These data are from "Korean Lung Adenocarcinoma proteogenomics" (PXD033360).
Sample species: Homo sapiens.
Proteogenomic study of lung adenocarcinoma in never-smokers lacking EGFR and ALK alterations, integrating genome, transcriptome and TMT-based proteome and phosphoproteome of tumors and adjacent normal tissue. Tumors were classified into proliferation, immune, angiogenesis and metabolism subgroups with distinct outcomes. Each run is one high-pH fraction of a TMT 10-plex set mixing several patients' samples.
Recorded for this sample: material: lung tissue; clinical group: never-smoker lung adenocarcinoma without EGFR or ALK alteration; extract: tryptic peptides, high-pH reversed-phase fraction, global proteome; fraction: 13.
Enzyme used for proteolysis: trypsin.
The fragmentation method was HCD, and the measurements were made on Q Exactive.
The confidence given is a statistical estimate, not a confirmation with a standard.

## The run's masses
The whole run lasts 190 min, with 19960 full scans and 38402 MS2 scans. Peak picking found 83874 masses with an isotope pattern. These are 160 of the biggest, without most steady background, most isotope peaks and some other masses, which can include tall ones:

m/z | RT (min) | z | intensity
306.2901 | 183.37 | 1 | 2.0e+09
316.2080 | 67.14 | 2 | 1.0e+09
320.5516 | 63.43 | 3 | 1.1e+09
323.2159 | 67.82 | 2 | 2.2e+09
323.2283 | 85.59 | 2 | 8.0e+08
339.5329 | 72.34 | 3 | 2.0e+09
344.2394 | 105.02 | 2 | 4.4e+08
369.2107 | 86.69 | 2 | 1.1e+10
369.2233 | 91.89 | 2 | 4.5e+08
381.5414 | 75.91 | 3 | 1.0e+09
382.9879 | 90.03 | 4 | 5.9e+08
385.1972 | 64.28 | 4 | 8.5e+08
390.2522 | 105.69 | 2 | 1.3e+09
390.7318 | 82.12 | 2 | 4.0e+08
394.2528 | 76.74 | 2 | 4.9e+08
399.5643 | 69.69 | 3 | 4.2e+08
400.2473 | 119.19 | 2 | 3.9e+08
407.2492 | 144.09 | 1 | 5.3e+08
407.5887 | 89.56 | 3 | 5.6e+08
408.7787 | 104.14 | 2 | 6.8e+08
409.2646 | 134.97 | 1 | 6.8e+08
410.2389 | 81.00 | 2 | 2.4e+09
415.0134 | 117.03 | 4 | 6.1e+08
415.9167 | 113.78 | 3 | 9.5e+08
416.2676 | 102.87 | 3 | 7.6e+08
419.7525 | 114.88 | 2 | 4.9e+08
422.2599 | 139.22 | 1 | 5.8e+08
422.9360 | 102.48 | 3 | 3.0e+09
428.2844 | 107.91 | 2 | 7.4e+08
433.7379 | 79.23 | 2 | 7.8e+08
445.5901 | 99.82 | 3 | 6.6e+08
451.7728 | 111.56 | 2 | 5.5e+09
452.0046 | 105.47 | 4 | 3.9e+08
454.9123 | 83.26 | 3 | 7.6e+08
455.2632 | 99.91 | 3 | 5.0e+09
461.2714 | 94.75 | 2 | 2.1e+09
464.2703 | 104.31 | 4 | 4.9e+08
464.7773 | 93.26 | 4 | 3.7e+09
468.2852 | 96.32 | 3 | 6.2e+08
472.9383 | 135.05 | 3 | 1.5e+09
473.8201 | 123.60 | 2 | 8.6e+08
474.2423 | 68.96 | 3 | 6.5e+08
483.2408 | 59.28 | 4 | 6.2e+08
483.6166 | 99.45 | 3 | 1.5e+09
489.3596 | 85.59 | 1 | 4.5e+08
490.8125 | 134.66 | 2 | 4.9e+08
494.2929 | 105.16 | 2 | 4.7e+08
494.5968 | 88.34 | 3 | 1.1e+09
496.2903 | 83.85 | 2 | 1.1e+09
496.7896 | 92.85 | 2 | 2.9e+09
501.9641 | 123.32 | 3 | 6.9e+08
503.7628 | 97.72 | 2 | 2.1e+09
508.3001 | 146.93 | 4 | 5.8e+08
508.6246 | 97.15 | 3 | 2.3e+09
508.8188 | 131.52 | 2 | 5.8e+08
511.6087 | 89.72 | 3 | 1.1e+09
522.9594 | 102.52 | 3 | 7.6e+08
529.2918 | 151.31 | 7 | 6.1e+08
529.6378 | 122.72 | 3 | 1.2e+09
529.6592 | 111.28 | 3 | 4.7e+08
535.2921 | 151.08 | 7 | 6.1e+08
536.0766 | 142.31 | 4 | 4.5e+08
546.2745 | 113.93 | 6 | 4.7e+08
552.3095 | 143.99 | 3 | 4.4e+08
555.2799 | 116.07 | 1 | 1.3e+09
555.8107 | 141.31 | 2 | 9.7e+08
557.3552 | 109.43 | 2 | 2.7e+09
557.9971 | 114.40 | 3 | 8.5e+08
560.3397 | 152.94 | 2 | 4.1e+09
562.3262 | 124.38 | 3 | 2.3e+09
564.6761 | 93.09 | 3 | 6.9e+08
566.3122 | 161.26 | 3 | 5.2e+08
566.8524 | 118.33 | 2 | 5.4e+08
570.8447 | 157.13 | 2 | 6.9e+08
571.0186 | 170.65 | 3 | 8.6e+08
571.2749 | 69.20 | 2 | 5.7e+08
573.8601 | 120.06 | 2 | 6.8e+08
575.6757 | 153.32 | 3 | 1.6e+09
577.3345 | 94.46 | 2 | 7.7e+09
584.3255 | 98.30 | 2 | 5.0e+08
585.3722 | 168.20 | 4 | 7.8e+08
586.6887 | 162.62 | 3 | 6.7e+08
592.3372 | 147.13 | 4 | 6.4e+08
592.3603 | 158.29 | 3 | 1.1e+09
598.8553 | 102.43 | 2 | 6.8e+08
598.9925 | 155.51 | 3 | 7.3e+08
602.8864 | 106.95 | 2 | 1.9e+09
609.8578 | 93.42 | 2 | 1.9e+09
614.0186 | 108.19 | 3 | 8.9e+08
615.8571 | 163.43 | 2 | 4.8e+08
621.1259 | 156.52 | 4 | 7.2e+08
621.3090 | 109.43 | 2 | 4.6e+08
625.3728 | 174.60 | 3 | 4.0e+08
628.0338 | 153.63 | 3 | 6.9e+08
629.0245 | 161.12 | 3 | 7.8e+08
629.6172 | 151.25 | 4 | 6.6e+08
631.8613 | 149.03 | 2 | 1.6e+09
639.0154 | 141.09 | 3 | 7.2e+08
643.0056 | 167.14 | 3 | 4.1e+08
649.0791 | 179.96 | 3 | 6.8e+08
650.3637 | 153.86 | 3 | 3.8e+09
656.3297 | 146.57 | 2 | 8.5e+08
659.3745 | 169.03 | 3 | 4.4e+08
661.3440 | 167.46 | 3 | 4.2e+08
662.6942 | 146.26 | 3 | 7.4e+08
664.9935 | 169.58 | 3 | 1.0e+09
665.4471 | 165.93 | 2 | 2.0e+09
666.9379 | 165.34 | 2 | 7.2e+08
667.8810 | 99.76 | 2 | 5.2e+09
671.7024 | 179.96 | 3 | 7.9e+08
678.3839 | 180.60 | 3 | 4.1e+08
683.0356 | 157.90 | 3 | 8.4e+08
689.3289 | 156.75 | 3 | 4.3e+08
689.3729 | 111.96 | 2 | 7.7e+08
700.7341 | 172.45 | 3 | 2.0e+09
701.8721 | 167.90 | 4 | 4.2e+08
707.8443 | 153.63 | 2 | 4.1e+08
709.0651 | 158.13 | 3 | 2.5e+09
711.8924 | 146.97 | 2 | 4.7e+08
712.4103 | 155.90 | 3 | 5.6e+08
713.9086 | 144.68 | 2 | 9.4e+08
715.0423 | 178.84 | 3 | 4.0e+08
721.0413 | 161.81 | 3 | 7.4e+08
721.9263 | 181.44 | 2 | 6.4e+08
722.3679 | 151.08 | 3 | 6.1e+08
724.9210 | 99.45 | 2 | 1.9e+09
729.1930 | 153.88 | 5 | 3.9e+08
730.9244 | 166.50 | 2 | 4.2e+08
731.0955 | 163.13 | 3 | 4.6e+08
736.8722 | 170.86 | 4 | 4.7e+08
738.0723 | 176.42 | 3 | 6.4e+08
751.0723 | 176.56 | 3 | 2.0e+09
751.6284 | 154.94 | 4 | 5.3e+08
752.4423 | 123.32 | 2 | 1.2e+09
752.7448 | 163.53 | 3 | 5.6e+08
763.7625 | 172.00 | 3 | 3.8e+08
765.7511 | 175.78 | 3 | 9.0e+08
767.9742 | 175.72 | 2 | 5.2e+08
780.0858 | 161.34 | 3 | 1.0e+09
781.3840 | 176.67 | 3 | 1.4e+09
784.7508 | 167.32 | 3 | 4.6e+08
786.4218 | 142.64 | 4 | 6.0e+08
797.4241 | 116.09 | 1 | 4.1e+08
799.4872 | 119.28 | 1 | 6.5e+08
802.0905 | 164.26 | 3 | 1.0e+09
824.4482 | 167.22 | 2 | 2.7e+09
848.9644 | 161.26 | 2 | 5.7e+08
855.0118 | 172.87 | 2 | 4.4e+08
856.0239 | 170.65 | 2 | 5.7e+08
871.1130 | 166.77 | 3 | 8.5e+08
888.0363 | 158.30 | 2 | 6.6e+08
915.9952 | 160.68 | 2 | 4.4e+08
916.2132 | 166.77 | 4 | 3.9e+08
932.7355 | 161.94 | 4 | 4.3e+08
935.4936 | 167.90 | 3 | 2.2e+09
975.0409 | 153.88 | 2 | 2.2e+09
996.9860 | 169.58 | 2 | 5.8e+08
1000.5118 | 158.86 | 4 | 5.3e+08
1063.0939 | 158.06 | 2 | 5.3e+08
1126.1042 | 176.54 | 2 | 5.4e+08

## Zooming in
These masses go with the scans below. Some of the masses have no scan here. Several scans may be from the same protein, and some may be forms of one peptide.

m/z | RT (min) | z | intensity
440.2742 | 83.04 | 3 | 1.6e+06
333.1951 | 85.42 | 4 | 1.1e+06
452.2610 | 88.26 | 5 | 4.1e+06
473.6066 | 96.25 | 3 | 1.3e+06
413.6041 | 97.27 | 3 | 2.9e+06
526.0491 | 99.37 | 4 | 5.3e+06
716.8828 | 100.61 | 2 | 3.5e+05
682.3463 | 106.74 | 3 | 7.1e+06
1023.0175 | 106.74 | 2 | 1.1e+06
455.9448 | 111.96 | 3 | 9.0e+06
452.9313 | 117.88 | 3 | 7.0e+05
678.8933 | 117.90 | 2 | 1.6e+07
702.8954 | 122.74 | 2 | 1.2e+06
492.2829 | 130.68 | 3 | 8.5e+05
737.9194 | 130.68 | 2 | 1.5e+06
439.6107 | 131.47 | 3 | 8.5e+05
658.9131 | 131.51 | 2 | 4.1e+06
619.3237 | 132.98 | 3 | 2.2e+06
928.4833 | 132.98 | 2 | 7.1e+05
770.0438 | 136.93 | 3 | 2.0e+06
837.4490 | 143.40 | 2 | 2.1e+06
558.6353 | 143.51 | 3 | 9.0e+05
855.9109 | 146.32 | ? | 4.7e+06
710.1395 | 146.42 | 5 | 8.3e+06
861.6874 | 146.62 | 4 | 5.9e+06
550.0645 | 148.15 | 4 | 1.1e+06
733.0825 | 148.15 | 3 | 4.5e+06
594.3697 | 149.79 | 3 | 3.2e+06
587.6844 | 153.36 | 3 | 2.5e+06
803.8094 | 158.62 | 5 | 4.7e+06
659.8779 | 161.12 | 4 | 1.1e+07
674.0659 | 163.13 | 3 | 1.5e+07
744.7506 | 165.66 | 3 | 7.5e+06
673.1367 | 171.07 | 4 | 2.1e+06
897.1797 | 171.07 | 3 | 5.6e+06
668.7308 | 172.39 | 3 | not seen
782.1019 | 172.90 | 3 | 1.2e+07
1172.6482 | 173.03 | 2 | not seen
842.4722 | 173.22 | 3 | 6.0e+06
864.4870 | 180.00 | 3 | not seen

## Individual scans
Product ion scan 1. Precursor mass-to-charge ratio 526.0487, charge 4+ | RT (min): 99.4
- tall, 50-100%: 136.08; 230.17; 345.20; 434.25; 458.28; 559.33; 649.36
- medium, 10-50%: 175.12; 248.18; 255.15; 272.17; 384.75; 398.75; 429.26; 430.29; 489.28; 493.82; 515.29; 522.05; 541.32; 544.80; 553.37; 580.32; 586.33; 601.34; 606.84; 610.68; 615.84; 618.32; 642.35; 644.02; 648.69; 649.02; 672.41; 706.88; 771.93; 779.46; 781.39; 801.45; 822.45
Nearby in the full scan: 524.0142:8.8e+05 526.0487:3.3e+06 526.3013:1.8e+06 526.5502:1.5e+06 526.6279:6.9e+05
Putative peptide: (+229.16)-DITLEASRENNK(+229.16)PR - 99%
From: Serine/threonine-protein phosphatase 2A 55 kDa regulatory subunit B alpha isoform (PPP2R2A, P63151)
Peak assignments: y(1) at 175.12; whole tag at 230.17; y(2)-17 at 255.15; y(2) at 272.17; b(1) at 345.20; y(5)(2+) at 429.26; a(2) at 430.29; y(9)(3+) at 434.25; b(2) at 458.28; b(3)-18 at 541.32; b(3) at 559.33; y(13)(3+) at 586.33; y(8)-17(2+) at 606.84; b(12)(3+) at 610.68; y(9)-17(2+) at 642.35; b(4) at 672.41; y(10)-17(2+) at 706.88; y(11)(2+) at 771.93; b(5) at 801.45; y(12)(2+) at 822.45

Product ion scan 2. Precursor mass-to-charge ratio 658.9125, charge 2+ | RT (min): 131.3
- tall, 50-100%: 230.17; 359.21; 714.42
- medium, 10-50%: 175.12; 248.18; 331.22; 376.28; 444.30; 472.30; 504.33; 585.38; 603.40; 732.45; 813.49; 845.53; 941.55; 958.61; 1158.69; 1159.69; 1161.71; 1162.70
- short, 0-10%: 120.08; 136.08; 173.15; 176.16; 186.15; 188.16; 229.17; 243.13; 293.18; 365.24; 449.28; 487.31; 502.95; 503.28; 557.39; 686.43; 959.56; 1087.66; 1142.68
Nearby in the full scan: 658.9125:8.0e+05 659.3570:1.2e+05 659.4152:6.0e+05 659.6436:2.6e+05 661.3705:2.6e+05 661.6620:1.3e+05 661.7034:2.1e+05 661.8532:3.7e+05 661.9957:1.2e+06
Putative peptide: (+229.16)-EIIEVQK(+229.16) - 99%
From: DCC-interacting protein 13-beta (APPL2, Q8NEU8)
Peak assignments: whole tag at 230.17; int. IE at 243.13; a(1) at 331.22; b(1) at 359.21; y(1) at 376.28; a(2) at 444.30; b(2) at 472.30; y(2)-17 at 487.31; y(2) at 504.33; a(3) at 557.39; b(3) at 585.38; y(3) at 603.40; a(4) at 686.43; b(4) at 714.42; y(4) at 732.45; b(5) at 813.49; y(5) at 845.53; b(6) at 941.55; y(6) at 958.61

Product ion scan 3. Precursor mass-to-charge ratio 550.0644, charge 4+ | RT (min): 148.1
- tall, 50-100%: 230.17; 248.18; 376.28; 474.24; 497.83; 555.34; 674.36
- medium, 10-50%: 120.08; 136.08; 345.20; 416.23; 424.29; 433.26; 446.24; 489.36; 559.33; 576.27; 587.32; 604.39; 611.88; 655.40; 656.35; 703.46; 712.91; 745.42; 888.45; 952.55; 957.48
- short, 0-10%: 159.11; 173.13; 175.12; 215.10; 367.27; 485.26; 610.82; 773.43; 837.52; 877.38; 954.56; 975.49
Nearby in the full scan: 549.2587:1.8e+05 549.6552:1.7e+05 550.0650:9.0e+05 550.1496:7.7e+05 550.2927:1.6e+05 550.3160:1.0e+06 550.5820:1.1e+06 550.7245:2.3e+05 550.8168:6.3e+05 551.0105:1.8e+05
Putative peptide: (+229.16)-DEISVDSLDFNK(+229.16)K(+229.16) - 99%
From: Serine/threonine-protein phosphatase 2A 55 kDa regulatory subunit B alpha isoform (PPP2R2A, P63151) (or a close relative)
Peak assignments: imm(F) at 120.08; int. VD at 215.10; whole tag at 230.17; b(1) at 345.20; y(2)(2+) at 367.27; y(1) at 376.28; y(3)(2+) at 424.29; a(2) at 446.24; b(2) at 474.24; y(4)(2+) at 497.83; y(5)(2+) at 555.34; a(3) at 559.33; b(3) at 587.32; y(6)(2+) at 611.88; y(7)(2+) at 655.40; b(4)-18 at 656.35; b(4) at 674.36; y(8)(2+) at 712.91; a(5) at 745.42; b(5) at 773.43; b(6) at 888.45; b(7)-18 at 957.48; b(7) at 975.49

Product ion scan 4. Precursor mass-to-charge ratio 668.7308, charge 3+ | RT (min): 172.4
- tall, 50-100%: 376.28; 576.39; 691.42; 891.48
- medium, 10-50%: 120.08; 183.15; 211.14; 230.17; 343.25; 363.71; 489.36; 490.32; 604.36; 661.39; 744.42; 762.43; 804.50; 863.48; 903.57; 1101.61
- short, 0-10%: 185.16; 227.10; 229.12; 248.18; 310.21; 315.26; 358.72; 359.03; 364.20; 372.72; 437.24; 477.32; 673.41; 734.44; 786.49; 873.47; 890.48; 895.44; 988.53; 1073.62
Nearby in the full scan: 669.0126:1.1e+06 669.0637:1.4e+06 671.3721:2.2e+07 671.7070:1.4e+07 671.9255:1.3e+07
Putative peptide: (+229.16)-LFNGTEPIVLDSLK(+229.16) - 99%
From: BTB/POZ domain-containing protein KCTD15 (KCTD15, Q96SI1)
Peak assignments: imm(F) at 120.08; int. PI-28 at 183.15; int. PI at 211.14; int. EP at 227.10; int. LD at 229.12; whole tag at 230.17; int. PIV at 310.21; a(1) at 315.26; b(1) at 343.25; y(1) at 376.28; y(2) at 489.36; b(2) at 490.32; y(3) at 576.39; b(3) at 604.36; b(4) at 661.39; y(4)-18 at 673.41; y(4) at 691.42; a(5) at 734.44; b(5)-18 at 744.42; b(5) at 762.43; y(5)-18 at 786.49; y(5) at 804.50; a(6) at 863.48; b(6)-18 at 873.47; b(6) at 891.48; y(6) at 903.57; b(7) at 988.53; a(8) at 1073.62; b(8) at 1101.61

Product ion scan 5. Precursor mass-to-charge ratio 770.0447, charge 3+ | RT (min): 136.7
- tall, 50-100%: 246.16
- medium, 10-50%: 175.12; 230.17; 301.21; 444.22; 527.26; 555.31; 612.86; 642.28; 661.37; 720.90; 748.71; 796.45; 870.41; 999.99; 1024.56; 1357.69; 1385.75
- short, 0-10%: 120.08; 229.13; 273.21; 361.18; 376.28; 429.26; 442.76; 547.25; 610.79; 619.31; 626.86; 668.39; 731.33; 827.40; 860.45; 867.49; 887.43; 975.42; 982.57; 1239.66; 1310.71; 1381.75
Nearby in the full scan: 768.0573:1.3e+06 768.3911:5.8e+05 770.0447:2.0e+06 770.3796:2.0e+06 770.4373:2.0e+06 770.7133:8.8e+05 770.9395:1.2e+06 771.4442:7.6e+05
Putative peptide: (+229.16)-AM(+15.99)GNLQIDFADPSRADDAR - 99%
From: Guanine nucleotide-binding protein G(i) subunit alpha-2 (GNAI2, P04899)
Peak assignments: imm(F) at 120.08; y(1) at 175.12; y(2)-17 at 229.13; whole tag at 230.17; y(2) at 246.16; a(1) at 273.21; b(1) at 301.21; y(3) at 361.18; y(8)(2+) at 444.22; int. PSRAD at 527.26; y(5) at 547.25; b(4)-64 at 555.31; y(11)(2+) at 610.79; b(4) at 619.31; int. PSRADD at 642.28; b(5)-64 at 668.39; p-64(3+) at 748.71; b(6)-64 at 796.45; b(6) at 860.45; y(8)-17 at 870.41; y(8) at 887.43; b(8)-64 at 1024.56; b(11)-64 at 1357.69

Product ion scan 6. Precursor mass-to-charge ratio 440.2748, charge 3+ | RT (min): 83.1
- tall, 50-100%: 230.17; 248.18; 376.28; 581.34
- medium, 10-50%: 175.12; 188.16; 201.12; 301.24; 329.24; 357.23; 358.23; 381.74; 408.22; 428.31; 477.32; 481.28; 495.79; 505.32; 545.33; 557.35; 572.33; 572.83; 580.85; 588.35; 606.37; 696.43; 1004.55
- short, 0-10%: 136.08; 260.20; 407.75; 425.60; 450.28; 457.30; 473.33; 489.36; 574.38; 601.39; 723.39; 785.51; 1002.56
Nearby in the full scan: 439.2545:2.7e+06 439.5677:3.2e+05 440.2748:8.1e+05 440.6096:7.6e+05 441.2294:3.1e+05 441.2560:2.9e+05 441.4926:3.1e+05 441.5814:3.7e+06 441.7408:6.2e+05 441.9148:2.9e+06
Putative peptide: (+229.16)-VVERETK(+229.16) - 99%
From: CCR4-NOT transcription complex subunit 3 (CNOT3, O75175)
Peak assignments: whole tag at 230.17; a(1) at 301.24; b(1) at 329.24; b(4)(2+) at 357.23; y(1) at 376.28; y(4)(2+) at 381.74; b(2) at 428.31; y(2) at 477.32; y(6)(2+) at 495.79; b(3) at 557.35; y(3)-18 at 588.35; y(3) at 606.37; b(4)-17 at 696.43

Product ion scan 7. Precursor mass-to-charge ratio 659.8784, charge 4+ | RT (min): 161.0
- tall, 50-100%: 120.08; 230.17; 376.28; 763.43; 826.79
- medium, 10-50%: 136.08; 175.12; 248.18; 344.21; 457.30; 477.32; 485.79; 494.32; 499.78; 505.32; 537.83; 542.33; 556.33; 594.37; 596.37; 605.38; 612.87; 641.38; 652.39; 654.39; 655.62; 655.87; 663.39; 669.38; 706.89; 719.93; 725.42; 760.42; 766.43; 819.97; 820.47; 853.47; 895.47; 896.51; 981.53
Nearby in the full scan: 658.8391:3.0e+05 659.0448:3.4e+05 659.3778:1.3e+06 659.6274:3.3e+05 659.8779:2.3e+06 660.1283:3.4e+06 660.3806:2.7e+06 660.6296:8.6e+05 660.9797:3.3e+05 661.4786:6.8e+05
Putative peptide: (+229.16)-NIREQQILTLFRENFEK(+229.16) - 99%
From: Endoribonuclease LACTB2 (LACTB2, Q53H82)
Peak assignments: imm(F) at 120.08; whole tag at 230.17; b(1) at 344.21; y(1) at 376.28; b(2) at 457.30; b(6)(2+) at 499.78; y(2) at 505.32; b(7)(2+) at 556.33; b(3)-17 at 596.37; b(8)(2+) at 612.87; y(3) at 652.39; b(9)-18(2+) at 654.39; p-17(4+) at 655.62; p-17(4+) isotope at 655.87; b(9)(2+) at 663.39; y(9)(2+) at 706.89; b(10)(2+) at 719.93; b(4)-17 at 725.42; y(10)(2+) at 763.43; y(4) at 766.43; y(11)(2+) at 819.97; y(11)(2+) isotope at 820.47; b(5)-17 at 853.47; y(5) at 895.47; b(6)-17 at 981.53

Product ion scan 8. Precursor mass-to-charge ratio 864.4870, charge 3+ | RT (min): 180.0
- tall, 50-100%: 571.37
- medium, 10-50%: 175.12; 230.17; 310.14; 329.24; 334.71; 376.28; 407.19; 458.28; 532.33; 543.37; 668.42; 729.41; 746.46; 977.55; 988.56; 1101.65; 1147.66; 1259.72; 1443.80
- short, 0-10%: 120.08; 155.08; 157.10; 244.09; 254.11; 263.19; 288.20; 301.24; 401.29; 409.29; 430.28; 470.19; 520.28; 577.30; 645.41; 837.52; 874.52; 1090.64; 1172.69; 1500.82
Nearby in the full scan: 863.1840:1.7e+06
Putative peptide: (+229.16)-VELPPPDLGPSSALNQTLMLLR selected as M+1 - 99%
From: Conserved oligomeric Golgi complex subunit 6 (COG6, Q9Y2V7)
Peak assignments: int. GP at 155.08; y(1) at 175.12; whole tag at 230.17; y(2) at 288.20; a(1) at 301.24; int. PPD at 310.14; b(1) at 329.24; y(3) at 401.29; int. PPPD at 407.19; a(2) at 430.28; b(2) at 458.28; int. PPPDL at 520.28; y(4) at 532.33; a(3) at 543.37; b(3) at 571.37; int. PPPDLG at 577.30; y(5) at 645.41; b(4) at 668.42; y(6) at 746.46; y(7) at 874.52; b(7) at 977.55; y(8) at 988.56; b(8) at 1090.64; y(9) at 1101.65; b(9) at 1147.66; y(10) at 1172.69; y(11) at 1259.72; y(13) at 1443.80; y(14) at 1500.82

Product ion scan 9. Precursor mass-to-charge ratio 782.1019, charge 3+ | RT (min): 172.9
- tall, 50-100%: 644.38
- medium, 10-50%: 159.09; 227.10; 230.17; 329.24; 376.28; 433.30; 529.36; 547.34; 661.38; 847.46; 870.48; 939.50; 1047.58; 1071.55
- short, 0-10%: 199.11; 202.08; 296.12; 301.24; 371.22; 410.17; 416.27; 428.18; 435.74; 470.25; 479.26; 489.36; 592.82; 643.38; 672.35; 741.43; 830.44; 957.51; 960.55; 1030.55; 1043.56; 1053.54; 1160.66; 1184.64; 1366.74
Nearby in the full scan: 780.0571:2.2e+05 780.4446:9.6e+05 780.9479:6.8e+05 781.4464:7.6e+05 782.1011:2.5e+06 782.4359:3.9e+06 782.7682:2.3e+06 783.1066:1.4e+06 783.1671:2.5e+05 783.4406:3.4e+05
Putative peptide: (+229.16)-VSIDPESNIISIWNNGK(+229.16) - 99%
From: DNA topoisomerase 2-beta (TOP2B, Q02880)
Peak assignments: imm(W) at 159.09; int. PE-28 at 199.11; int. SN at 202.08; int. PE at 227.10; whole tag at 230.17; a(1) at 301.24; b(1) at 329.24; y(1) at 376.28; b(2) at 416.27; int. PESN at 428.18; y(2) at 433.30; b(3) at 529.36; y(3) at 547.34; b(4) at 644.38; y(4) at 661.38; b(5) at 741.43; y(5)-17 at 830.44; y(5) at 847.46; b(6) at 870.48; b(7)-18 at 939.50; b(7) at 957.51; y(6) at 960.55; y(7)-17 at 1030.55; a(8) at 1043.56; y(7) at 1047.58; b(8)-18 at 1053.54; b(8) at 1071.55; y(8) at 1160.66; b(9) at 1184.64; b(11)-18 at 1366.74

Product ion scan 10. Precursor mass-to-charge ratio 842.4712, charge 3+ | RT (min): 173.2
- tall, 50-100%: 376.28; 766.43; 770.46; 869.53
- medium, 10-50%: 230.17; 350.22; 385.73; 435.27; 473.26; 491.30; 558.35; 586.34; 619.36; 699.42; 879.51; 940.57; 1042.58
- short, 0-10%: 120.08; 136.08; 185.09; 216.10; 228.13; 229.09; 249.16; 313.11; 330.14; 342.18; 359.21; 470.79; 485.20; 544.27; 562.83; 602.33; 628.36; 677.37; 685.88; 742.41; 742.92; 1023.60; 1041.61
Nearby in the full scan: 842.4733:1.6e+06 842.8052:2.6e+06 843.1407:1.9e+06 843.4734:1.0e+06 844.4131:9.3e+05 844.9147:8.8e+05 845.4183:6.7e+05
Putative peptide: (+229.16)-ENIIAVATTNNLYIFQDK(+229.16) - 99%
From: Serine/threonine-protein phosphatase 2A 55 kDa regulatory subunit B alpha isoform (PPP2R2A, P63151)
Peak assignments: imm(F) at 120.08; imm(Y) at 136.08; int. TN at 216.10; int. NI at 228.13; int. NN at 229.09; whole tag at 230.17; int. TNN at 330.14; int. NNL at 342.18; b(1) at 359.21; y(1) at 376.28; b(2) at 473.26; y(2) at 491.30; a(3) at 558.35; b(3) at 586.34; y(3)-17 at 602.33; y(3) at 619.36; b(4) at 699.42; y(4) at 766.43; b(5) at 770.46; b(6) at 869.53; y(5) at 879.51; b(7) at 940.57; b(8)-18 at 1023.60; b(8) at 1041.61; y(6) at 1042.58

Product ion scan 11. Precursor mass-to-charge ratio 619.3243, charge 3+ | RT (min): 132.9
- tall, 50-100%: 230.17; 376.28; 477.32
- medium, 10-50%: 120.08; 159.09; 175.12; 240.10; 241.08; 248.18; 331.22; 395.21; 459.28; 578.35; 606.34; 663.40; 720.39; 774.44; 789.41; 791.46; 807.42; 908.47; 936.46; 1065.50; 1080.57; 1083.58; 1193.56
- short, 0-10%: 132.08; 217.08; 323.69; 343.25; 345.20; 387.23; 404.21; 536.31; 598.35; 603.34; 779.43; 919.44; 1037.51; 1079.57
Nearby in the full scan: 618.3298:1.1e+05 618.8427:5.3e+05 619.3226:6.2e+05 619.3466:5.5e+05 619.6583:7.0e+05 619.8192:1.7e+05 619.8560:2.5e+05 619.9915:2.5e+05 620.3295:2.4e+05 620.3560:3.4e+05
Putative peptide: (+229.16)-TQFNSEEQWTK(+229.16) - 99%
From: Beclin-1 (BECN1, Q14457)
Peak assignments: imm(F) at 120.08; imm(W) at 159.09; int. SE at 217.08; whole tag at 230.17; y(3)-17(2+) at 323.69; b(1) at 331.22; y(1) at 376.28; y(4)-18(2+) at 387.23; b(2) at 459.28; y(2) at 477.32; a(3) at 578.35; b(3) at 606.34; y(3) at 663.40; b(4) at 720.39; y(4)-17 at 774.44; a(5) at 779.43; b(5)-18 at 789.41; y(4) at 791.46; b(5) at 807.42; a(6) at 908.47; b(6)-17 at 919.44; b(6) at 936.46; a(7) at 1037.51; b(7) at 1065.50; b(8) at 1193.56

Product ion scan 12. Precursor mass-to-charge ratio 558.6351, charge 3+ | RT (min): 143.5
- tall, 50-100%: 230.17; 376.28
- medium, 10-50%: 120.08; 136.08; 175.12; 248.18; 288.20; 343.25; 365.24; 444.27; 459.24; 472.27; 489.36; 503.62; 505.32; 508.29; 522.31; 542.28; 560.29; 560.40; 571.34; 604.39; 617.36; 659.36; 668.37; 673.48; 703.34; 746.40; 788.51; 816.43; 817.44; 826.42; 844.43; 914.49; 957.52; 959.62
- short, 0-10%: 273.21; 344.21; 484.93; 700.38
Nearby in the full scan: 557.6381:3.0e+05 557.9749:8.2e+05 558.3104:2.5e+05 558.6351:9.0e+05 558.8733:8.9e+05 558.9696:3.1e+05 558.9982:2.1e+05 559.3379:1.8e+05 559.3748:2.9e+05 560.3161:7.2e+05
Putative peptide: (+229.16)-NDTVTPAELSELR - 99%
From: Phosphatidylinositol 4-kinase alpha (PI4KA, P42356)
Peak assignments: y(1) at 175.12; whole tag at 230.17; y(2) at 288.20; b(1) at 344.21; b(2) at 459.24; b(3)-18 at 542.28; b(3) at 560.29; y(5) at 617.36; b(4) at 659.36; y(6) at 746.40; y(7) at 817.44; y(8) at 914.49

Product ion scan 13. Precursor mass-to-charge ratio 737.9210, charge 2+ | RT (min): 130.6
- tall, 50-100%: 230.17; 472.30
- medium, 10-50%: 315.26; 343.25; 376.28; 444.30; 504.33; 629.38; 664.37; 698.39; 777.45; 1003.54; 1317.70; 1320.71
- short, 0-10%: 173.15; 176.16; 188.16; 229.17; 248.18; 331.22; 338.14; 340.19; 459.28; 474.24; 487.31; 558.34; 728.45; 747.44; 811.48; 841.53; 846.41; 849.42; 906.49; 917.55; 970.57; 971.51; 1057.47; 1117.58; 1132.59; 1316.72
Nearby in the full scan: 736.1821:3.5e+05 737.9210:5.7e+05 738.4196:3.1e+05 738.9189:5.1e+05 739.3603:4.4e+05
Putative peptide: (+229.16)-LEPELC(+57.02)QK(+229.16) - 99%
From: Toll-like receptor 3 (TLR3, O15455)
Peak assignments: whole tag at 230.17; a(1) at 315.26; int. PEL at 340.19; b(1) at 343.25; y(1) at 376.28; a(2) at 444.30; b(2) at 472.30; y(2)-17 at 487.31; y(2) at 504.33; y(3) at 664.37; b(4) at 698.39; y(4) at 777.45; b(5) at 811.48; y(5) at 906.49; b(6) at 971.51; y(6) at 1003.54; y(7) at 1132.59

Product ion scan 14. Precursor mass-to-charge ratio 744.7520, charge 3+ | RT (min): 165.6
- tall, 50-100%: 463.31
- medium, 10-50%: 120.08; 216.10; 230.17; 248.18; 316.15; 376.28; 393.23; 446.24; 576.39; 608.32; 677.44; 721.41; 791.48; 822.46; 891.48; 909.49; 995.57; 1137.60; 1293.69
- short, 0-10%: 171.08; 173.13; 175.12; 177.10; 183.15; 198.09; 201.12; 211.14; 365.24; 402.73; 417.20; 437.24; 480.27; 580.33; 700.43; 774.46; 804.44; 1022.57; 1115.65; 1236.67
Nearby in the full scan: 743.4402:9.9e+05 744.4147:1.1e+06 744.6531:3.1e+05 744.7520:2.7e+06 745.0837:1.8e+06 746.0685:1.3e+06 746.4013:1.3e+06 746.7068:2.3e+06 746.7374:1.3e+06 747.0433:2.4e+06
Putative peptide: (+229.16)-YSQLTSLDVGFNTISK(+229.16) selected as M+1 - 99%
From: Toll-like receptor 3 (TLR3, O15455)
Peak assignments: imm(F) at 120.08; int. SL-28 at 173.13; int. SQ-18 at 198.09; int. SL at 201.12; int. SQ at 216.10; whole tag at 230.17; int. SLD at 316.15; a(1) at 365.24; y(1) at 376.28; b(1) at 393.23; int. TSLD at 417.20; y(2) at 463.31; b(2) at 480.27; y(3) at 576.39; a(3) at 580.33; b(3) at 608.32; y(4) at 677.44; b(4) at 721.41; y(5)-17 at 774.46; y(5) at 791.48; b(5)-18 at 804.44; b(5) at 822.46; b(6)-18 at 891.48; b(6) at 909.49; y(7) at 995.57; b(7) at 1022.57; b(8) at 1137.60; b(9) at 1236.67; b(10) at 1293.69

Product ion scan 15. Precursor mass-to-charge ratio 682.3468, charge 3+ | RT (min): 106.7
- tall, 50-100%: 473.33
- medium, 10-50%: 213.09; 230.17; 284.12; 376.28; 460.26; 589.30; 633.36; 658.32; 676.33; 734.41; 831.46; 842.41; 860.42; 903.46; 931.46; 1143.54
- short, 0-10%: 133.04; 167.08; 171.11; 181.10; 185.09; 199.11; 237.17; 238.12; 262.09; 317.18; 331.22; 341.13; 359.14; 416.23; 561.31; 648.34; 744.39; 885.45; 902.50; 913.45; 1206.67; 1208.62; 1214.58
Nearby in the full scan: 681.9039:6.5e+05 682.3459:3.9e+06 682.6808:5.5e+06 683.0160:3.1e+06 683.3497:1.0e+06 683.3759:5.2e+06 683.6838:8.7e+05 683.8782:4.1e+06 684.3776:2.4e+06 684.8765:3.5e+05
Putative peptide: (+229.16)-TEESPSAPDAPTC(+57.02)PK(+229.16) - 99%
From: Procollagen C-endopeptidase enhancer 1 (PCOLCE, Q15113)
Peak assignments: imm(C(cam)) at 133.04; int. SP-18 at 167.08; int. PT-28 at 171.11; int. PT-18 at 181.10; int. SP at 185.09; int. PT at 199.11; int. PD at 213.09; whole tag at 230.17; y(2)(2+) at 237.17; int. TC(+57.02) at 262.09; int. APD at 284.12; y(3)(2+) at 317.18; b(1) at 331.22; int. PTC(+57.02)-18 at 341.13; int. PTC(+57.02) at 359.14; y(1) at 376.28; y(5)(2+) at 416.23; b(2) at 460.26; y(2) at 473.33; a(3) at 561.31; b(3) at 589.30; y(3) at 633.36; a(4) at 648.34; b(4)-18 at 658.32; b(4) at 676.33; y(4) at 734.41; y(5) at 831.46; b(6)-18 at 842.41; b(6) at 860.42; y(6) at 902.50; a(7) at 903.46; b(7)-18 at 913.45; b(7) at 931.46; b(9) at 1143.54; b(10) at 1214.58

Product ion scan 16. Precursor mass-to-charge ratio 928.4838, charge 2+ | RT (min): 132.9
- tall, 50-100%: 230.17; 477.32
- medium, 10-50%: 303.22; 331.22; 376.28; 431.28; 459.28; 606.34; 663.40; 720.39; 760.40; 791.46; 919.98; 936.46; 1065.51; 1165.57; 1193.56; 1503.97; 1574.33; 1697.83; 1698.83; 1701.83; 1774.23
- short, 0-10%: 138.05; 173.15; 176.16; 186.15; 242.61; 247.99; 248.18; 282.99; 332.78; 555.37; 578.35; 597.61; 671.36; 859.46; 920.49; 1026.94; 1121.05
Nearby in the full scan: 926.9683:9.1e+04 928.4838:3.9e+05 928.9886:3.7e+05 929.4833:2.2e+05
The same neutral mass as scan 11, in a different charge state and at about the same time. Recurring here: scan 11's b(4), b(6), b(7), b(8), y(1), y(2), y(3) and y(4).
Putative peptide: (+229.16)-TQFNSEEQWTK(+229.16) - 99%
From: Beclin-1 (BECN1, Q14457)
Peak assignments: whole tag at 230.17; a(1) at 303.22; b(1) at 331.22; y(1) at 376.28; a(2) at 431.28; b(2) at 459.28; y(2) at 477.32; a(3) at 578.35; b(3) at 606.34; y(3) at 663.40; b(4) at 720.39; y(4) at 791.46; p-17(2+) at 919.98; b(6) at 936.46; b(7) at 1065.51; a(8) at 1165.57; b(8) at 1193.56

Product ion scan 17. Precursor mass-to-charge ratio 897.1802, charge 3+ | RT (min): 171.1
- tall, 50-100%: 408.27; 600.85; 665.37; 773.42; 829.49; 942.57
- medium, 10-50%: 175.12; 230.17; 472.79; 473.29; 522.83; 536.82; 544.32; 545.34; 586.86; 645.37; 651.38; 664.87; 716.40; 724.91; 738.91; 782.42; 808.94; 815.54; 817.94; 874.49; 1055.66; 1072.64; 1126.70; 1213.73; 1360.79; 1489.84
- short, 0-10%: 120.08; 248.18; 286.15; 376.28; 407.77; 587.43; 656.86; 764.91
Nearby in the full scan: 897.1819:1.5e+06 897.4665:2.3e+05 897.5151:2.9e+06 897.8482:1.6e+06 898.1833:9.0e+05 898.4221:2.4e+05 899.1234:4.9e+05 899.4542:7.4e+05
Putative peptide: (+229.16)-K(+229.16)LDEQQEFSAIILATAGLQR - 99%
From: Porphobilinogen deaminase (HMBS, P08397)
Peak assignments: imm(F) at 120.08; y(1) at 175.12; whole tag at 230.17; y(2)-17 at 286.15; b(3)(2+) at 408.27; b(4)(2+) at 472.79; y(4) at 473.29; b(5)(2+) at 536.82; y(5) at 544.32; b(1) at 587.43; b(6)(2+) at 600.85; y(6) at 645.37; b(7)-17(2+) at 656.86; b(7)(2+) at 665.37; y(7) at 716.40; b(8)(2+) at 738.91; b(9)-18(2+) at 773.42; b(9)(2+) at 782.42; b(10)-18(2+) at 808.94; b(3) at 815.54; b(10)(2+) at 817.94; y(8) at 829.49; b(11)(2+) at 874.49; y(9) at 942.57; y(10) at 1055.66; b(5) at 1072.64; y(11) at 1126.70; y(12) at 1213.73; y(13) at 1360.79; y(14) at 1489.84

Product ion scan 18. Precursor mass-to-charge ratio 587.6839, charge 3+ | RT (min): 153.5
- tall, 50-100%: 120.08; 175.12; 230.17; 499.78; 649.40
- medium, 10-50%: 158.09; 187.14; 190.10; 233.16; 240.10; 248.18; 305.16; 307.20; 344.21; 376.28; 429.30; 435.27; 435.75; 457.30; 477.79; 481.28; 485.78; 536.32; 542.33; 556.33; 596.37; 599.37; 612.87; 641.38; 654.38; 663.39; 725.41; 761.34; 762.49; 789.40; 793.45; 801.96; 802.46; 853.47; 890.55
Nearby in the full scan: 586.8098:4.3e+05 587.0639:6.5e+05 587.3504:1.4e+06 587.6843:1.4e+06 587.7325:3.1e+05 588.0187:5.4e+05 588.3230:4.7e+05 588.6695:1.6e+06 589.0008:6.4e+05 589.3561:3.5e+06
Putative peptide: (+229.16)-NIREQQILTLFR selected as M+1 - 99%
From: Endoribonuclease LACTB2 (LACTB2, Q53H82)
Peak assignments: imm(F) at 120.08; y(1)-17 at 158.09; y(1) at 175.12; whole tag at 230.17; y(2)-17 at 305.16; b(3)(2+) at 307.20; b(1) at 344.21; a(2) at 429.30; y(3) at 435.27; b(5)(2+) at 435.75; b(2) at 457.30; b(6)(2+) at 499.78; y(4) at 536.32; b(7)(2+) at 556.33; b(3)-17 at 596.37; b(8)(2+) at 612.87; y(5) at 649.40; b(9)-18(2+) at 654.38; b(9)(2+) at 663.39; b(4)-17 at 725.41; y(6) at 762.49; b(5)-17 at 853.47; y(7) at 890.55

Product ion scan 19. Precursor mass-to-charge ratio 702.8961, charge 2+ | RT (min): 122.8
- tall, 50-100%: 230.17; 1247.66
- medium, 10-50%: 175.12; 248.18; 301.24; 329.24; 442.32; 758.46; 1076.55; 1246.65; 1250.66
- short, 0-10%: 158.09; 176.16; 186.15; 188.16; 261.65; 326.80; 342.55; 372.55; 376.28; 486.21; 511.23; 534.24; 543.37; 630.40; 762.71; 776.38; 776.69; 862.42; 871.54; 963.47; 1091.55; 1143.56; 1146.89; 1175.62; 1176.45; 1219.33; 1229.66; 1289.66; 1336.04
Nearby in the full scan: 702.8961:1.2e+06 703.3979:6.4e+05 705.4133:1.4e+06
Putative peptide: (+229.16)-VLTSQLQAC(+57.02)R - 99%
From: Guanine nucleotide exchange factor DBS (MCF2L, O15068)
Peak assignments: y(1)-17 at 158.09; y(1) at 175.12; whole tag at 230.17; a(1) at 301.24; b(1) at 329.24; b(2) at 442.32; y(4) at 534.24; b(3) at 543.37; b(4) at 630.40; b(5) at 758.46; y(7) at 862.42; b(6) at 871.54; y(8) at 963.47; y(9) at 1076.55

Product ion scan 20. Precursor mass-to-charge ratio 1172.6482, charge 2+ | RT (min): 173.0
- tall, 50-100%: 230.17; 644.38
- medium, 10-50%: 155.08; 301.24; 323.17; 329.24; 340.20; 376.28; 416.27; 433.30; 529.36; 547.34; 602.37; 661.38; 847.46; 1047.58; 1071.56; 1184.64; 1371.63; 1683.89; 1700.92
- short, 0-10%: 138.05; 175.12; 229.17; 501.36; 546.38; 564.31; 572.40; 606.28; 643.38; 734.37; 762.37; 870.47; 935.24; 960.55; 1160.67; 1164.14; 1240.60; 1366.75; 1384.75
The same neutral mass as scan 9, at another charge and at about the same time. Recurring here: scan 9's y(1), y(2), y(3), y(4), y(5), y(6), y(7) and y(8).
Putative peptide: (+229.16)-VSIDPESNIISIWNNGK(+229.16) - 99%
From: DNA topoisomerase 2-beta (TOP2B, Q02880)
Peak assignments: whole tag at 230.17; a(1) at 301.24; b(1) at 329.24; y(1) at 376.28; b(2) at 416.27; y(2) at 433.30; a(3) at 501.36; b(3) at 529.36; y(3) at 547.34; b(4) at 644.38; y(4) at 661.38; y(5) at 847.46; b(6) at 870.47; y(6) at 960.55; y(7) at 1047.58; b(8) at 1071.56; y(8) at 1160.67; p-17(2+) at 1164.14; b(9) at 1184.64; b(11)-18 at 1366.75; b(11) at 1384.75; y(13) at 1700.92

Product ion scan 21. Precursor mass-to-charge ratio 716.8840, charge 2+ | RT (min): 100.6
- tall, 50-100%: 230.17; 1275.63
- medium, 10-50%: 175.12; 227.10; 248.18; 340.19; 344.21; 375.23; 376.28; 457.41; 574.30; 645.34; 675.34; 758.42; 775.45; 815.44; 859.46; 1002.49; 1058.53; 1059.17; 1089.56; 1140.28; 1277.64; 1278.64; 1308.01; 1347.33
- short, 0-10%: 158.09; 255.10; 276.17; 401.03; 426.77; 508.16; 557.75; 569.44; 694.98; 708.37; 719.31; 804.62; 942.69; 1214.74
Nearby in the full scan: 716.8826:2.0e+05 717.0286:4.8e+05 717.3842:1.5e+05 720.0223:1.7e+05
Putative peptide: (+229.16)-NTEAIGNEVTR - 99%
From: Phosphatidylinositol 4-kinase alpha (PI4KA, P42356)
Peak assignments: y(1)-17 at 158.09; y(1) at 175.12; whole tag at 230.17; y(2) at 276.17; b(1) at 344.21; y(3) at 375.23; b(3) at 574.30; b(4) at 645.34; y(6) at 675.34; p-17(2+) at 708.37; b(5) at 758.42; b(6) at 815.44; y(8) at 859.46; b(8) at 1058.53; y(10) at 1089.56

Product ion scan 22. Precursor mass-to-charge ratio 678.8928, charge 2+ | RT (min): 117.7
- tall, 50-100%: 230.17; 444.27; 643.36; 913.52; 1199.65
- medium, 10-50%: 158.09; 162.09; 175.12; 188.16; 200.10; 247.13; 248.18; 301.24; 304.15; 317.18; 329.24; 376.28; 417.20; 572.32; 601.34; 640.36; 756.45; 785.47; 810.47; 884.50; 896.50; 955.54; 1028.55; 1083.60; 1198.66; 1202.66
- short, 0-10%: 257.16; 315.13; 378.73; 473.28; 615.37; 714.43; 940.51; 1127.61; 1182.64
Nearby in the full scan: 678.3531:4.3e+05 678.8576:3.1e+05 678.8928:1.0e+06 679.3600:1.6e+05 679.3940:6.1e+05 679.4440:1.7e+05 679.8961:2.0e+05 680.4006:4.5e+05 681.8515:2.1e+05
Putative peptide: (+229.16)-VDQAIQAQVR - 99%
From: Syntenin-2 (SDCBP2, Q9H190)
Peak assignments: y(1)-17 at 158.09; y(1) at 175.12; int. QA at 200.10; whole tag at 230.17; y(2)-17 at 257.16; a(1) at 301.24; int. DQA at 315.13; b(1) at 329.24; b(2) at 444.27; y(4) at 473.28; b(3) at 572.32; y(5) at 601.34; a(4) at 615.37; b(4) at 643.36; y(6) at 714.43; b(5) at 756.45; y(7) at 785.47; b(6) at 884.50; y(8)-17 at 896.50; y(8) at 913.52; b(7) at 955.54; y(9) at 1028.55; b(8) at 1083.60

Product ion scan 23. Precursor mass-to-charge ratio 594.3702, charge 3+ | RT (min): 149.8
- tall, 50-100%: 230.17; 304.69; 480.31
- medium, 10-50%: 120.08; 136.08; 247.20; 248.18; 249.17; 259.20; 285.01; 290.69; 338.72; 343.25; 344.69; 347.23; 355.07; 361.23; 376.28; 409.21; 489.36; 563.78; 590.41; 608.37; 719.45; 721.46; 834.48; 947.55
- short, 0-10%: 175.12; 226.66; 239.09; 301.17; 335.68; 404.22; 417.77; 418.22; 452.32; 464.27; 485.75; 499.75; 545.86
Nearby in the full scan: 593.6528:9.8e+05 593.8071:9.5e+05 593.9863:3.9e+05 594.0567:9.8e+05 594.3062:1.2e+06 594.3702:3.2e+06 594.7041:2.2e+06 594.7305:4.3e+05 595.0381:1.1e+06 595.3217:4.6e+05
Putative peptide: (+229.16)-LHQILLDETLK(+229.16) - 99%
From: Protein Niban 1 (NIBAN1, Q9BZQ8)
Peak assignments: whole tag at 230.17; b(3)(2+) at 304.69; b(1) at 343.25; b(4)(2+) at 361.23; y(1) at 376.28; b(5)(2+) at 417.77; a(2) at 452.32; b(2) at 480.31; y(2) at 489.36; y(3) at 590.41; b(3) at 608.37; y(4) at 719.45; b(4) at 721.46; y(5) at 834.48; y(6) at 947.55

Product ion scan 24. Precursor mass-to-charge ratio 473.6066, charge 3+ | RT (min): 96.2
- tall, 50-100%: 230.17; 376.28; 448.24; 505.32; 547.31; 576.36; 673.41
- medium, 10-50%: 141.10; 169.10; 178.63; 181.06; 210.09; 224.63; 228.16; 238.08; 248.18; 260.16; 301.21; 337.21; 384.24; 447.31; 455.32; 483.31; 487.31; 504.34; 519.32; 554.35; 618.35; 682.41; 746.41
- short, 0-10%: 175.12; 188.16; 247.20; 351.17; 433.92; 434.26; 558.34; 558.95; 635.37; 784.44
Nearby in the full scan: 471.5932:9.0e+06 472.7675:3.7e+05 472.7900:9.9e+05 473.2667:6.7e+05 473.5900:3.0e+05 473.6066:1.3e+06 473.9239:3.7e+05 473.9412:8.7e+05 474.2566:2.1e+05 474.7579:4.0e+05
Putative peptide: (+229.16)-AM(+15.99)VAQPAEK(+229.16) - 99%
From: Protein Niban 1 (NIBAN1, Q9BZQ8)
Peak assignments: int. PA-28 at 141.10; int. PA at 169.10; whole tag at 230.17; b(1) at 301.21; y(4)(2+) at 337.21; y(1) at 376.28; b(2)-64 at 384.24; b(2) at 448.24; b(3)-64 at 483.31; y(2)-18 at 487.31; y(2) at 505.32; a(3) at 519.32; b(3) at 547.31; b(4)-64 at 554.35; y(3)-18 at 558.34; y(3) at 576.36; b(4) at 618.35; y(4) at 673.41; b(5)-64 at 682.41; b(5) at 746.41; y(5)-17 at 784.44

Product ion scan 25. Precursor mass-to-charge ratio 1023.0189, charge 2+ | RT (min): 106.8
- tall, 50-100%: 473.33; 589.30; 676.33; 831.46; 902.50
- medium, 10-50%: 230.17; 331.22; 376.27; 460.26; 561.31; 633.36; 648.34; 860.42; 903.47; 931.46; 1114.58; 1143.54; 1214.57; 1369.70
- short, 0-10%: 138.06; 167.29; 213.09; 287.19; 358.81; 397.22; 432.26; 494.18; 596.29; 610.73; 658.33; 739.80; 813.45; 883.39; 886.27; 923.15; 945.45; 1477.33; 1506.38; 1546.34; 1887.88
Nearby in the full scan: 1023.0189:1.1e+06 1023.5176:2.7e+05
The same neutral mass as scan 15, in a different charge state and at about the same time. Shared peaks include that scan's b(7), b(9), b(10), y(1), y(2), y(3), y(5) and y(6).
Putative peptide: (+229.16)-TEESPSAPDAPTC(+57.02)PK(+229.16) - 99%
From: Procollagen C-endopeptidase enhancer 1 (PCOLCE, Q15113)
Peak assignments: int. PD at 213.09; whole tag at 230.17; b(1) at 331.22; y(1) at 376.27; a(2) at 432.26; b(2) at 460.26; y(2) at 473.33; a(3) at 561.31; b(3) at 589.30; y(3) at 633.36; a(4) at 648.34; b(4)-18 at 658.33; b(4) at 676.33; y(5)-18 at 813.45; y(5) at 831.46; b(6) at 860.42; y(6) at 902.50; a(7) at 903.47; b(7) at 931.46; y(8) at 1114.58; b(9) at 1143.54; b(10) at 1214.57; y(11) at 1369.70

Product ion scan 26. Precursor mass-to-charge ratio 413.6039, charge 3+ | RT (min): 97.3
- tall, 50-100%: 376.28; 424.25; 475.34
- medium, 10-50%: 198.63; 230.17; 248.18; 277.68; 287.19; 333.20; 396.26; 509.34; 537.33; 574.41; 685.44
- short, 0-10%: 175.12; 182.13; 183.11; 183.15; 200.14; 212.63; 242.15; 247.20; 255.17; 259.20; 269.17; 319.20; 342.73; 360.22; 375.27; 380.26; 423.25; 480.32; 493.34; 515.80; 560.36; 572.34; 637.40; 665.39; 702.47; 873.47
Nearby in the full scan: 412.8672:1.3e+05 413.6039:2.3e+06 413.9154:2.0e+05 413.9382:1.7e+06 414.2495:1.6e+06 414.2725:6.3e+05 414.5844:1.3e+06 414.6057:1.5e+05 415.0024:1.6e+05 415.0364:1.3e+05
Putative peptide: (+229.16)-GHLQVVK(+229.16) - 99%
From: E3 ubiquitin-protein ligase MIB1 (MIB1, Q86YT6)
Peak assignments: b(2)(2+) at 212.63; whole tag at 230.17; int. LQ at 242.15; a(1) at 259.20; b(3)(2+) at 269.17; b(1) at 287.19; b(4)(2+) at 333.20; y(1) at 376.28; a(2) at 396.26; b(2) at 424.25; y(2) at 475.34; a(3) at 509.34; b(3) at 537.33; y(3) at 574.41; a(4) at 637.40; b(4) at 665.39; y(4)-17 at 685.44; y(4) at 702.47

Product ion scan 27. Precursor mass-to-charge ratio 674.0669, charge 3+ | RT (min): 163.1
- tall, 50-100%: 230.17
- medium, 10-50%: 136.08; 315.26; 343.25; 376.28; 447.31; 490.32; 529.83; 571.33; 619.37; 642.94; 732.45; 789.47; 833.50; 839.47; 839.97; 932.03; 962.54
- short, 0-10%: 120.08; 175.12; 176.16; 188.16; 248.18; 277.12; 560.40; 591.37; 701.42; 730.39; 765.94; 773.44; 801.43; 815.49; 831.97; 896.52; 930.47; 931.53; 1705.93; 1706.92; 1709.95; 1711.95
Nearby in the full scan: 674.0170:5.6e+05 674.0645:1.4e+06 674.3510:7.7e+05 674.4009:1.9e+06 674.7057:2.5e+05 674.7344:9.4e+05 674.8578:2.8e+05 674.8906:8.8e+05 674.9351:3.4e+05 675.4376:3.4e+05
Putative peptide: (+229.16)-IFELTELRDNLAK(+229.16) - 99%
From: Homer protein homolog 1 (HOMER1, Q86YM7)
Peak assignments: imm(F) at 120.08; whole tag at 230.17; int. FE at 277.12; a(1) at 315.26; b(1) at 343.25; y(1) at 376.28; y(2) at 447.31; b(2) at 490.32; y(7)(2+) at 529.83; y(3) at 560.40; a(3) at 591.37; b(3) at 619.37; y(10)(2+) at 701.42; b(4) at 732.45; y(11)(2+) at 765.94; y(5) at 789.47; b(5)-18 at 815.49; b(5) at 833.50; y(12)(2+) at 839.47; y(12)(2+) isotope at 839.97; b(6) at 962.54

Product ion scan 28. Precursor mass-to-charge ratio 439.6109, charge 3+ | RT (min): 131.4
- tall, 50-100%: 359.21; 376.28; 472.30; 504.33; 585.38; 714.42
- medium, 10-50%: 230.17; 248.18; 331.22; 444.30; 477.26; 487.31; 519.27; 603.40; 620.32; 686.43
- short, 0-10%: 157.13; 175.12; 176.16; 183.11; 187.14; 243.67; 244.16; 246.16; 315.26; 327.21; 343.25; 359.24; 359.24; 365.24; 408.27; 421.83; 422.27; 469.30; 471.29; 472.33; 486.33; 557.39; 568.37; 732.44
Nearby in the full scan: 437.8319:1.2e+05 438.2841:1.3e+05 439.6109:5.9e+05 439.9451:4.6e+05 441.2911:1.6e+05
The same neutral mass as scan 2, at another charge and at about the same time. Recurring here: that scan's b(1), b(2), b(3), b(4), y(1), y(2), y(3) and y(4).
Putative peptide: (+229.16)-EIIEVQK(+229.16) - 99%
From: DCC-interacting protein 13-beta (APPL2, Q8NEU8)
Peak assignments: whole tag at 230.17; y(2)-17(2+) at 244.16; a(1) at 331.22; b(1) at 359.21; y(1) at 376.28; a(2) at 444.30; b(2) at 472.30; y(2)-18 at 486.33; y(2)-17 at 487.31; y(2) at 504.33; a(3) at 557.39; b(3) at 585.38; y(3) at 603.40; a(4) at 686.43; b(4) at 714.42; y(4) at 732.44

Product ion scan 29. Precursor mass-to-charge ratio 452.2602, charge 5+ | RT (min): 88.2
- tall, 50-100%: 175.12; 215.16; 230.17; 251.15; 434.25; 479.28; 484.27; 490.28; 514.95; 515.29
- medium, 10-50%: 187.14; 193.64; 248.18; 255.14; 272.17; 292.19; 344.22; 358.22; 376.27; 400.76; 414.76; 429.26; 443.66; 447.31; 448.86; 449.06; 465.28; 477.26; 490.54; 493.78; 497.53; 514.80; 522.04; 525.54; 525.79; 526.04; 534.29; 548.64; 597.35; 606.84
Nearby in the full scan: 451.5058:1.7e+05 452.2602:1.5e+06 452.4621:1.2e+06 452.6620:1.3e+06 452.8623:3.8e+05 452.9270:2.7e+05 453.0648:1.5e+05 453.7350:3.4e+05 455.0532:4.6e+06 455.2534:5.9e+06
Relative to scan 1, the neutral mass is about 156.10 Da heavier. Recurring here: scan 1's y(1), y(2), y(5)(2+) and y(9)(3+).
Putative peptide: (+229.16)-RDITLEASRENNK(+229.16)PR - 99%
From: Serine/threonine-protein phosphatase 2A 55 kDa regulatory subunit B alpha isoform (PPP2R2A, P63151)
Peak assignments: y(1) at 175.12; b(1)(2+) at 193.64; whole tag at 230.17; b(2)(2+) at 251.15; y(2)-17 at 255.14; y(2) at 272.17; b(4)(2+) at 358.22; b(5)(2+) at 414.76; y(5)(2+) at 429.26; y(9)(3+) at 434.25; y(10)(3+) at 477.26; b(6)(2+) at 479.28; b(2)-17 at 484.27; y(6)(2+) at 493.78; b(7)(2+) at 514.80; y(11)(3+) at 514.95; y(11)(3+) isotope at 515.29; y(12)(3+) at 548.64; b(3)-17 at 597.35; y(8)-17(2+) at 606.84

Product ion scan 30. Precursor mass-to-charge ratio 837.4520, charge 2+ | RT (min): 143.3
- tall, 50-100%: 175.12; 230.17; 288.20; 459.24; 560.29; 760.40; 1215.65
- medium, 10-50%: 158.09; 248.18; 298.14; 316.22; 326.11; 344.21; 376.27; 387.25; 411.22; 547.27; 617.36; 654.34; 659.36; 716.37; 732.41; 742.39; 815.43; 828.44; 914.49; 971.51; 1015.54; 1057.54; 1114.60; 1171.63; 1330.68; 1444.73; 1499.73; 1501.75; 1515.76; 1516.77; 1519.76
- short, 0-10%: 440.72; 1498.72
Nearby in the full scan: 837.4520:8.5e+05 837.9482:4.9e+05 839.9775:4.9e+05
The same neutral mass as scan 12, at another charge and at about the same time. Recurring here: that scan's b(1), b(2), b(3), b(4), y(1), y(2), y(5) and y(8).
Putative peptide: (+229.16)-NDTVTPAELSELR - 99%
From: Phosphatidylinositol 4-kinase alpha (PI4KA, P42356)
Peak assignments: y(1)-17 at 158.09; y(1) at 175.12; whole tag at 230.17; y(2) at 288.20; int. PAE at 298.14; a(1) at 316.22; b(1) at 344.21; int. PAEL at 411.22; b(2) at 459.24; b(3) at 560.29; y(5) at 617.36; b(4) at 659.36; a(5) at 732.41; b(5)-18 at 742.39; b(5) at 760.40; p-18(2+) at 828.44; y(8) at 914.49; y(9) at 1015.54; b(8) at 1057.54; y(10) at 1114.60; y(11) at 1215.65; y(12) at 1330.68

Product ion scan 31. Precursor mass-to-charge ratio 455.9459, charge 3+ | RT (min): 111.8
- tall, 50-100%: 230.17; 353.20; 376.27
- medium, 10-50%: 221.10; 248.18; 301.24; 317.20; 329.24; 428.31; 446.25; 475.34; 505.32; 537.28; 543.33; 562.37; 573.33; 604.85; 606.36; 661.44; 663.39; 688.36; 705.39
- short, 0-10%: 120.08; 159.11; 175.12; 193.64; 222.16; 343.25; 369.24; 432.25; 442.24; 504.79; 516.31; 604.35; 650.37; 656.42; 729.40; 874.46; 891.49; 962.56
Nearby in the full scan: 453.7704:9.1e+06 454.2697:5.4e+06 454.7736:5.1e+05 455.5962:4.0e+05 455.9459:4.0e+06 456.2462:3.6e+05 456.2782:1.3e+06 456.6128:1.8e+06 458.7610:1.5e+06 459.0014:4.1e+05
Putative peptide: (+229.16)-RFGDVSVK(+229.16) - 99%
From: RNA-binding protein 15 (RBM15, Q96T37)
Peak assignments: imm(F) at 120.08; b(1)(2+) at 193.64; whole tag at 230.17; b(4)(2+) at 353.20; y(1) at 376.27; b(6)(2+) at 446.25; y(2) at 475.34; b(2)-17 at 516.31; y(3) at 562.37; b(3)-17 at 573.33; y(4) at 661.44; b(4)-17 at 688.36; b(4) at 705.39; b(6)-17 at 874.46; b(6) at 891.49

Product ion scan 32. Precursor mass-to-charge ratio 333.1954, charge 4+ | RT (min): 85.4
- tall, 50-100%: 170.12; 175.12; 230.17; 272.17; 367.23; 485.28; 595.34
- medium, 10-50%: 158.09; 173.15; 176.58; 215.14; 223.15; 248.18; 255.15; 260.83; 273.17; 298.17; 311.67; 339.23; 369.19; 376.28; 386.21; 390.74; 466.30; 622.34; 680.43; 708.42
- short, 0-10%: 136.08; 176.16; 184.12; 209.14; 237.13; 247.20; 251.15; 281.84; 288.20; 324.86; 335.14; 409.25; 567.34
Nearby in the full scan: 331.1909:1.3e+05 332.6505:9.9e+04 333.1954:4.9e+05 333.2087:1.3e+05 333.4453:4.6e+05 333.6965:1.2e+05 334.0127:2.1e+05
Putative peptide: (+229.16)-HVELHVNPR - 99%
From: RE1-silencing transcription factor (REST, Q13127)
Peak assignments: y(1)-17 at 158.09; y(1) at 175.12; b(1)(2+) at 184.12; int. HV-28 at 209.14; int. LH-28 at 223.15; whole tag at 230.17; int. HV at 237.13; int. LH at 251.15; y(2)-17 at 255.15; y(2) at 272.17; b(3)(2+) at 298.17; y(5)(2+) at 311.67; a(1) at 339.23; b(1) at 367.23; y(3)-17 at 369.19; y(3) at 386.21; b(2) at 466.30; y(4) at 485.28; a(3) at 567.34; b(3) at 595.34; y(5) at 622.34; a(4) at 680.43; b(4) at 708.42

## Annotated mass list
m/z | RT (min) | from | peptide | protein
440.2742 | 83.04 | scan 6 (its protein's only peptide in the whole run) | (+229.16)-VVERETK(+229.16) | CNOT3 (rests on one peptide)
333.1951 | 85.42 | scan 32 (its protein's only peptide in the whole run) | (+229.16)-HVELHVNPR | REST (rests on one peptide)
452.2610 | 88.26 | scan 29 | (+229.16)-RDITLEASRENNK(+229.16)PR | PPP2R2A
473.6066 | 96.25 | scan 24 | (+229.16)-AM(+15.99)VAQPAEK(+229.16) | NIBAN1
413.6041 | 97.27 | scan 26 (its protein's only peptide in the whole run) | (+229.16)-GHLQVVK(+229.16) | MIB1 (rests on one peptide)
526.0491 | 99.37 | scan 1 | (+229.16)-DITLEASRENNK(+229.16)PR | PPP2R2A
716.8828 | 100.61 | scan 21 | (+229.16)-NTEAIGNEVTR | PI4KA
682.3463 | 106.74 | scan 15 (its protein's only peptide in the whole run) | (+229.16)-TEESPSAPDAPTC(+57.02)PK(+229.16) | PCOLCE (rests on one peptide)
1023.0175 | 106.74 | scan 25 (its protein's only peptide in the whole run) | (+229.16)-TEESPSAPDAPTC(+57.02)PK(+229.16) | PCOLCE (rests on one peptide)
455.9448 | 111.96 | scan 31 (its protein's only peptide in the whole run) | (+229.16)-RFGDVSVK(+229.16) | RBM15 (rests on one peptide)
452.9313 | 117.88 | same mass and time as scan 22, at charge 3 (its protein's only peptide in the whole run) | (+229.16)-VDQAIQAQVR | SDCBP2 (rests on one peptide)
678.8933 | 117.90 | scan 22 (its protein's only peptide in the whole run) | (+229.16)-VDQAIQAQVR | SDCBP2 (rests on one peptide)
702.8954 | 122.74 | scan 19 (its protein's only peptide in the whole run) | (+229.16)-VLTSQLQAC(+57.02)R | MCF2L (rests on one peptide)
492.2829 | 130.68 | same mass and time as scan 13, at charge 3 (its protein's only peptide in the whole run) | (+229.16)-LEPELC(+57.02)QK(+229.16) | TLR3 (rests on one peptide)
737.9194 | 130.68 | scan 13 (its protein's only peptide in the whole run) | (+229.16)-LEPELC(+57.02)QK(+229.16) | TLR3 (rests on one peptide)
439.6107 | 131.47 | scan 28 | (+229.16)-EIIEVQK(+229.16) | APPL2
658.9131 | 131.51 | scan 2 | (+229.16)-EIIEVQK(+229.16) | APPL2
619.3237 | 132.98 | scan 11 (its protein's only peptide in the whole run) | (+229.16)-TQFNSEEQWTK(+229.16) | BECN1 (rests on one peptide)
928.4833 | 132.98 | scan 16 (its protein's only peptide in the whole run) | (+229.16)-TQFNSEEQWTK(+229.16) | BECN1 (rests on one peptide)
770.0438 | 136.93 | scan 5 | (+229.16)-AM(+15.99)GNLQIDFADPSRADDAR | GNAI2
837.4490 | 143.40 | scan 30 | (+229.16)-NDTVTPAELSELR | PI4KA
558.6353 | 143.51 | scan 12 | (+229.16)-NDTVTPAELSELR | PI4KA
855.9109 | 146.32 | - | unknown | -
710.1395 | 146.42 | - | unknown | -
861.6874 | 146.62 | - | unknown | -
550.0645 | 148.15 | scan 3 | (+229.16)-DEISVDSLDFNK(+229.16)K(+229.16) | PPP2R2A (or a close relative)
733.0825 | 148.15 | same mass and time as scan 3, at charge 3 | (+229.16)-DEISVDSLDFNK(+229.16)K(+229.16) | PPP2R2A (or a close relative)
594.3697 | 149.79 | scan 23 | (+229.16)-LHQILLDETLK(+229.16) | NIBAN1
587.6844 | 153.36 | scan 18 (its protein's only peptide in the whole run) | (+229.16)-NIREQQILTLFR selected as M+1 | LACTB2 (rests on one peptide)
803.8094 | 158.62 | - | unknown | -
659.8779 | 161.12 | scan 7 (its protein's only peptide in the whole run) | (+229.16)-NIREQQILTLFRENFEK(+229.16) | LACTB2 (rests on one peptide)
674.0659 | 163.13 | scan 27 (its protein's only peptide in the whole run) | (+229.16)-IFELTELRDNLAK(+229.16) | HOMER1 (rests on one peptide)
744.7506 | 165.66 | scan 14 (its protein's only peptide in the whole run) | (+229.16)-YSQLTSLDVGFNTISK(+229.16) selected as M+1 | TLR3 (rests on one peptide)
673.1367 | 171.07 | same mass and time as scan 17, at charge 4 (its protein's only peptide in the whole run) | (+229.16)-K(+229.16)LDEQQEFSAIILATAGLQR | HMBS (rests on one peptide)
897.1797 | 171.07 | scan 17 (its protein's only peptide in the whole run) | (+229.16)-K(+229.16)LDEQQEFSAIILATAGLQR | HMBS (rests on one peptide)
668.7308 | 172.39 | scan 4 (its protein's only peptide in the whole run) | (+229.16)-LFNGTEPIVLDSLK(+229.16) | KCTD15 (rests on one peptide)
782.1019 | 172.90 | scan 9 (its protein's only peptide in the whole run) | (+229.16)-VSIDPESNIISIWNNGK(+229.16) | TOP2B (rests on one peptide)
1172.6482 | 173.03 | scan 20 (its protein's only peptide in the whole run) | (+229.16)-VSIDPESNIISIWNNGK(+229.16) | TOP2B (rests on one peptide)
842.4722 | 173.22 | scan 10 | (+229.16)-ENIIAVATTNNLYIFQDK(+229.16) | PPP2R2A
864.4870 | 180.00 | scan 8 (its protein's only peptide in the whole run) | (+229.16)-VELPPPDLGPSSALNQTLMLLR selected as M+1 | COG6 (rests on one peptide)

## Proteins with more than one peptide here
- Scans 1, 3, 10 and 29: 4 peptides of Serine/threonine-protein phosphatase 2A 55 kDa regulatory subunit B alpha isoform (PPP2R2A, P63151). These scans cover residues 375-389, 406-418 and 428-445 of its 447 residues. 1 of the peptides could also come from a close relative.
- Scans 7 and 18: 2 peptides of Endoribonuclease LACTB2 (LACTB2, Q53H82). These scans cover residues 218-234 of its 288 residues.
- Scans 12, 21 and 30: 2 peptides of Phosphatidylinositol 4-kinase alpha (PI4KA, P42356). These scans cover residues 853-865 and 1564-1574 of its 2102 residues.
- Scans 13 and 14: 2 peptides of Toll-like receptor 3 (TLR3, O15455). These scans cover residues 74-97 of its 904 residues.
- Scans 23 and 24: 2 peptides of Protein Niban 1 (NIBAN1, Q9BZQ8). These scans cover residues 329-337 and 545-555 of its 928 residues.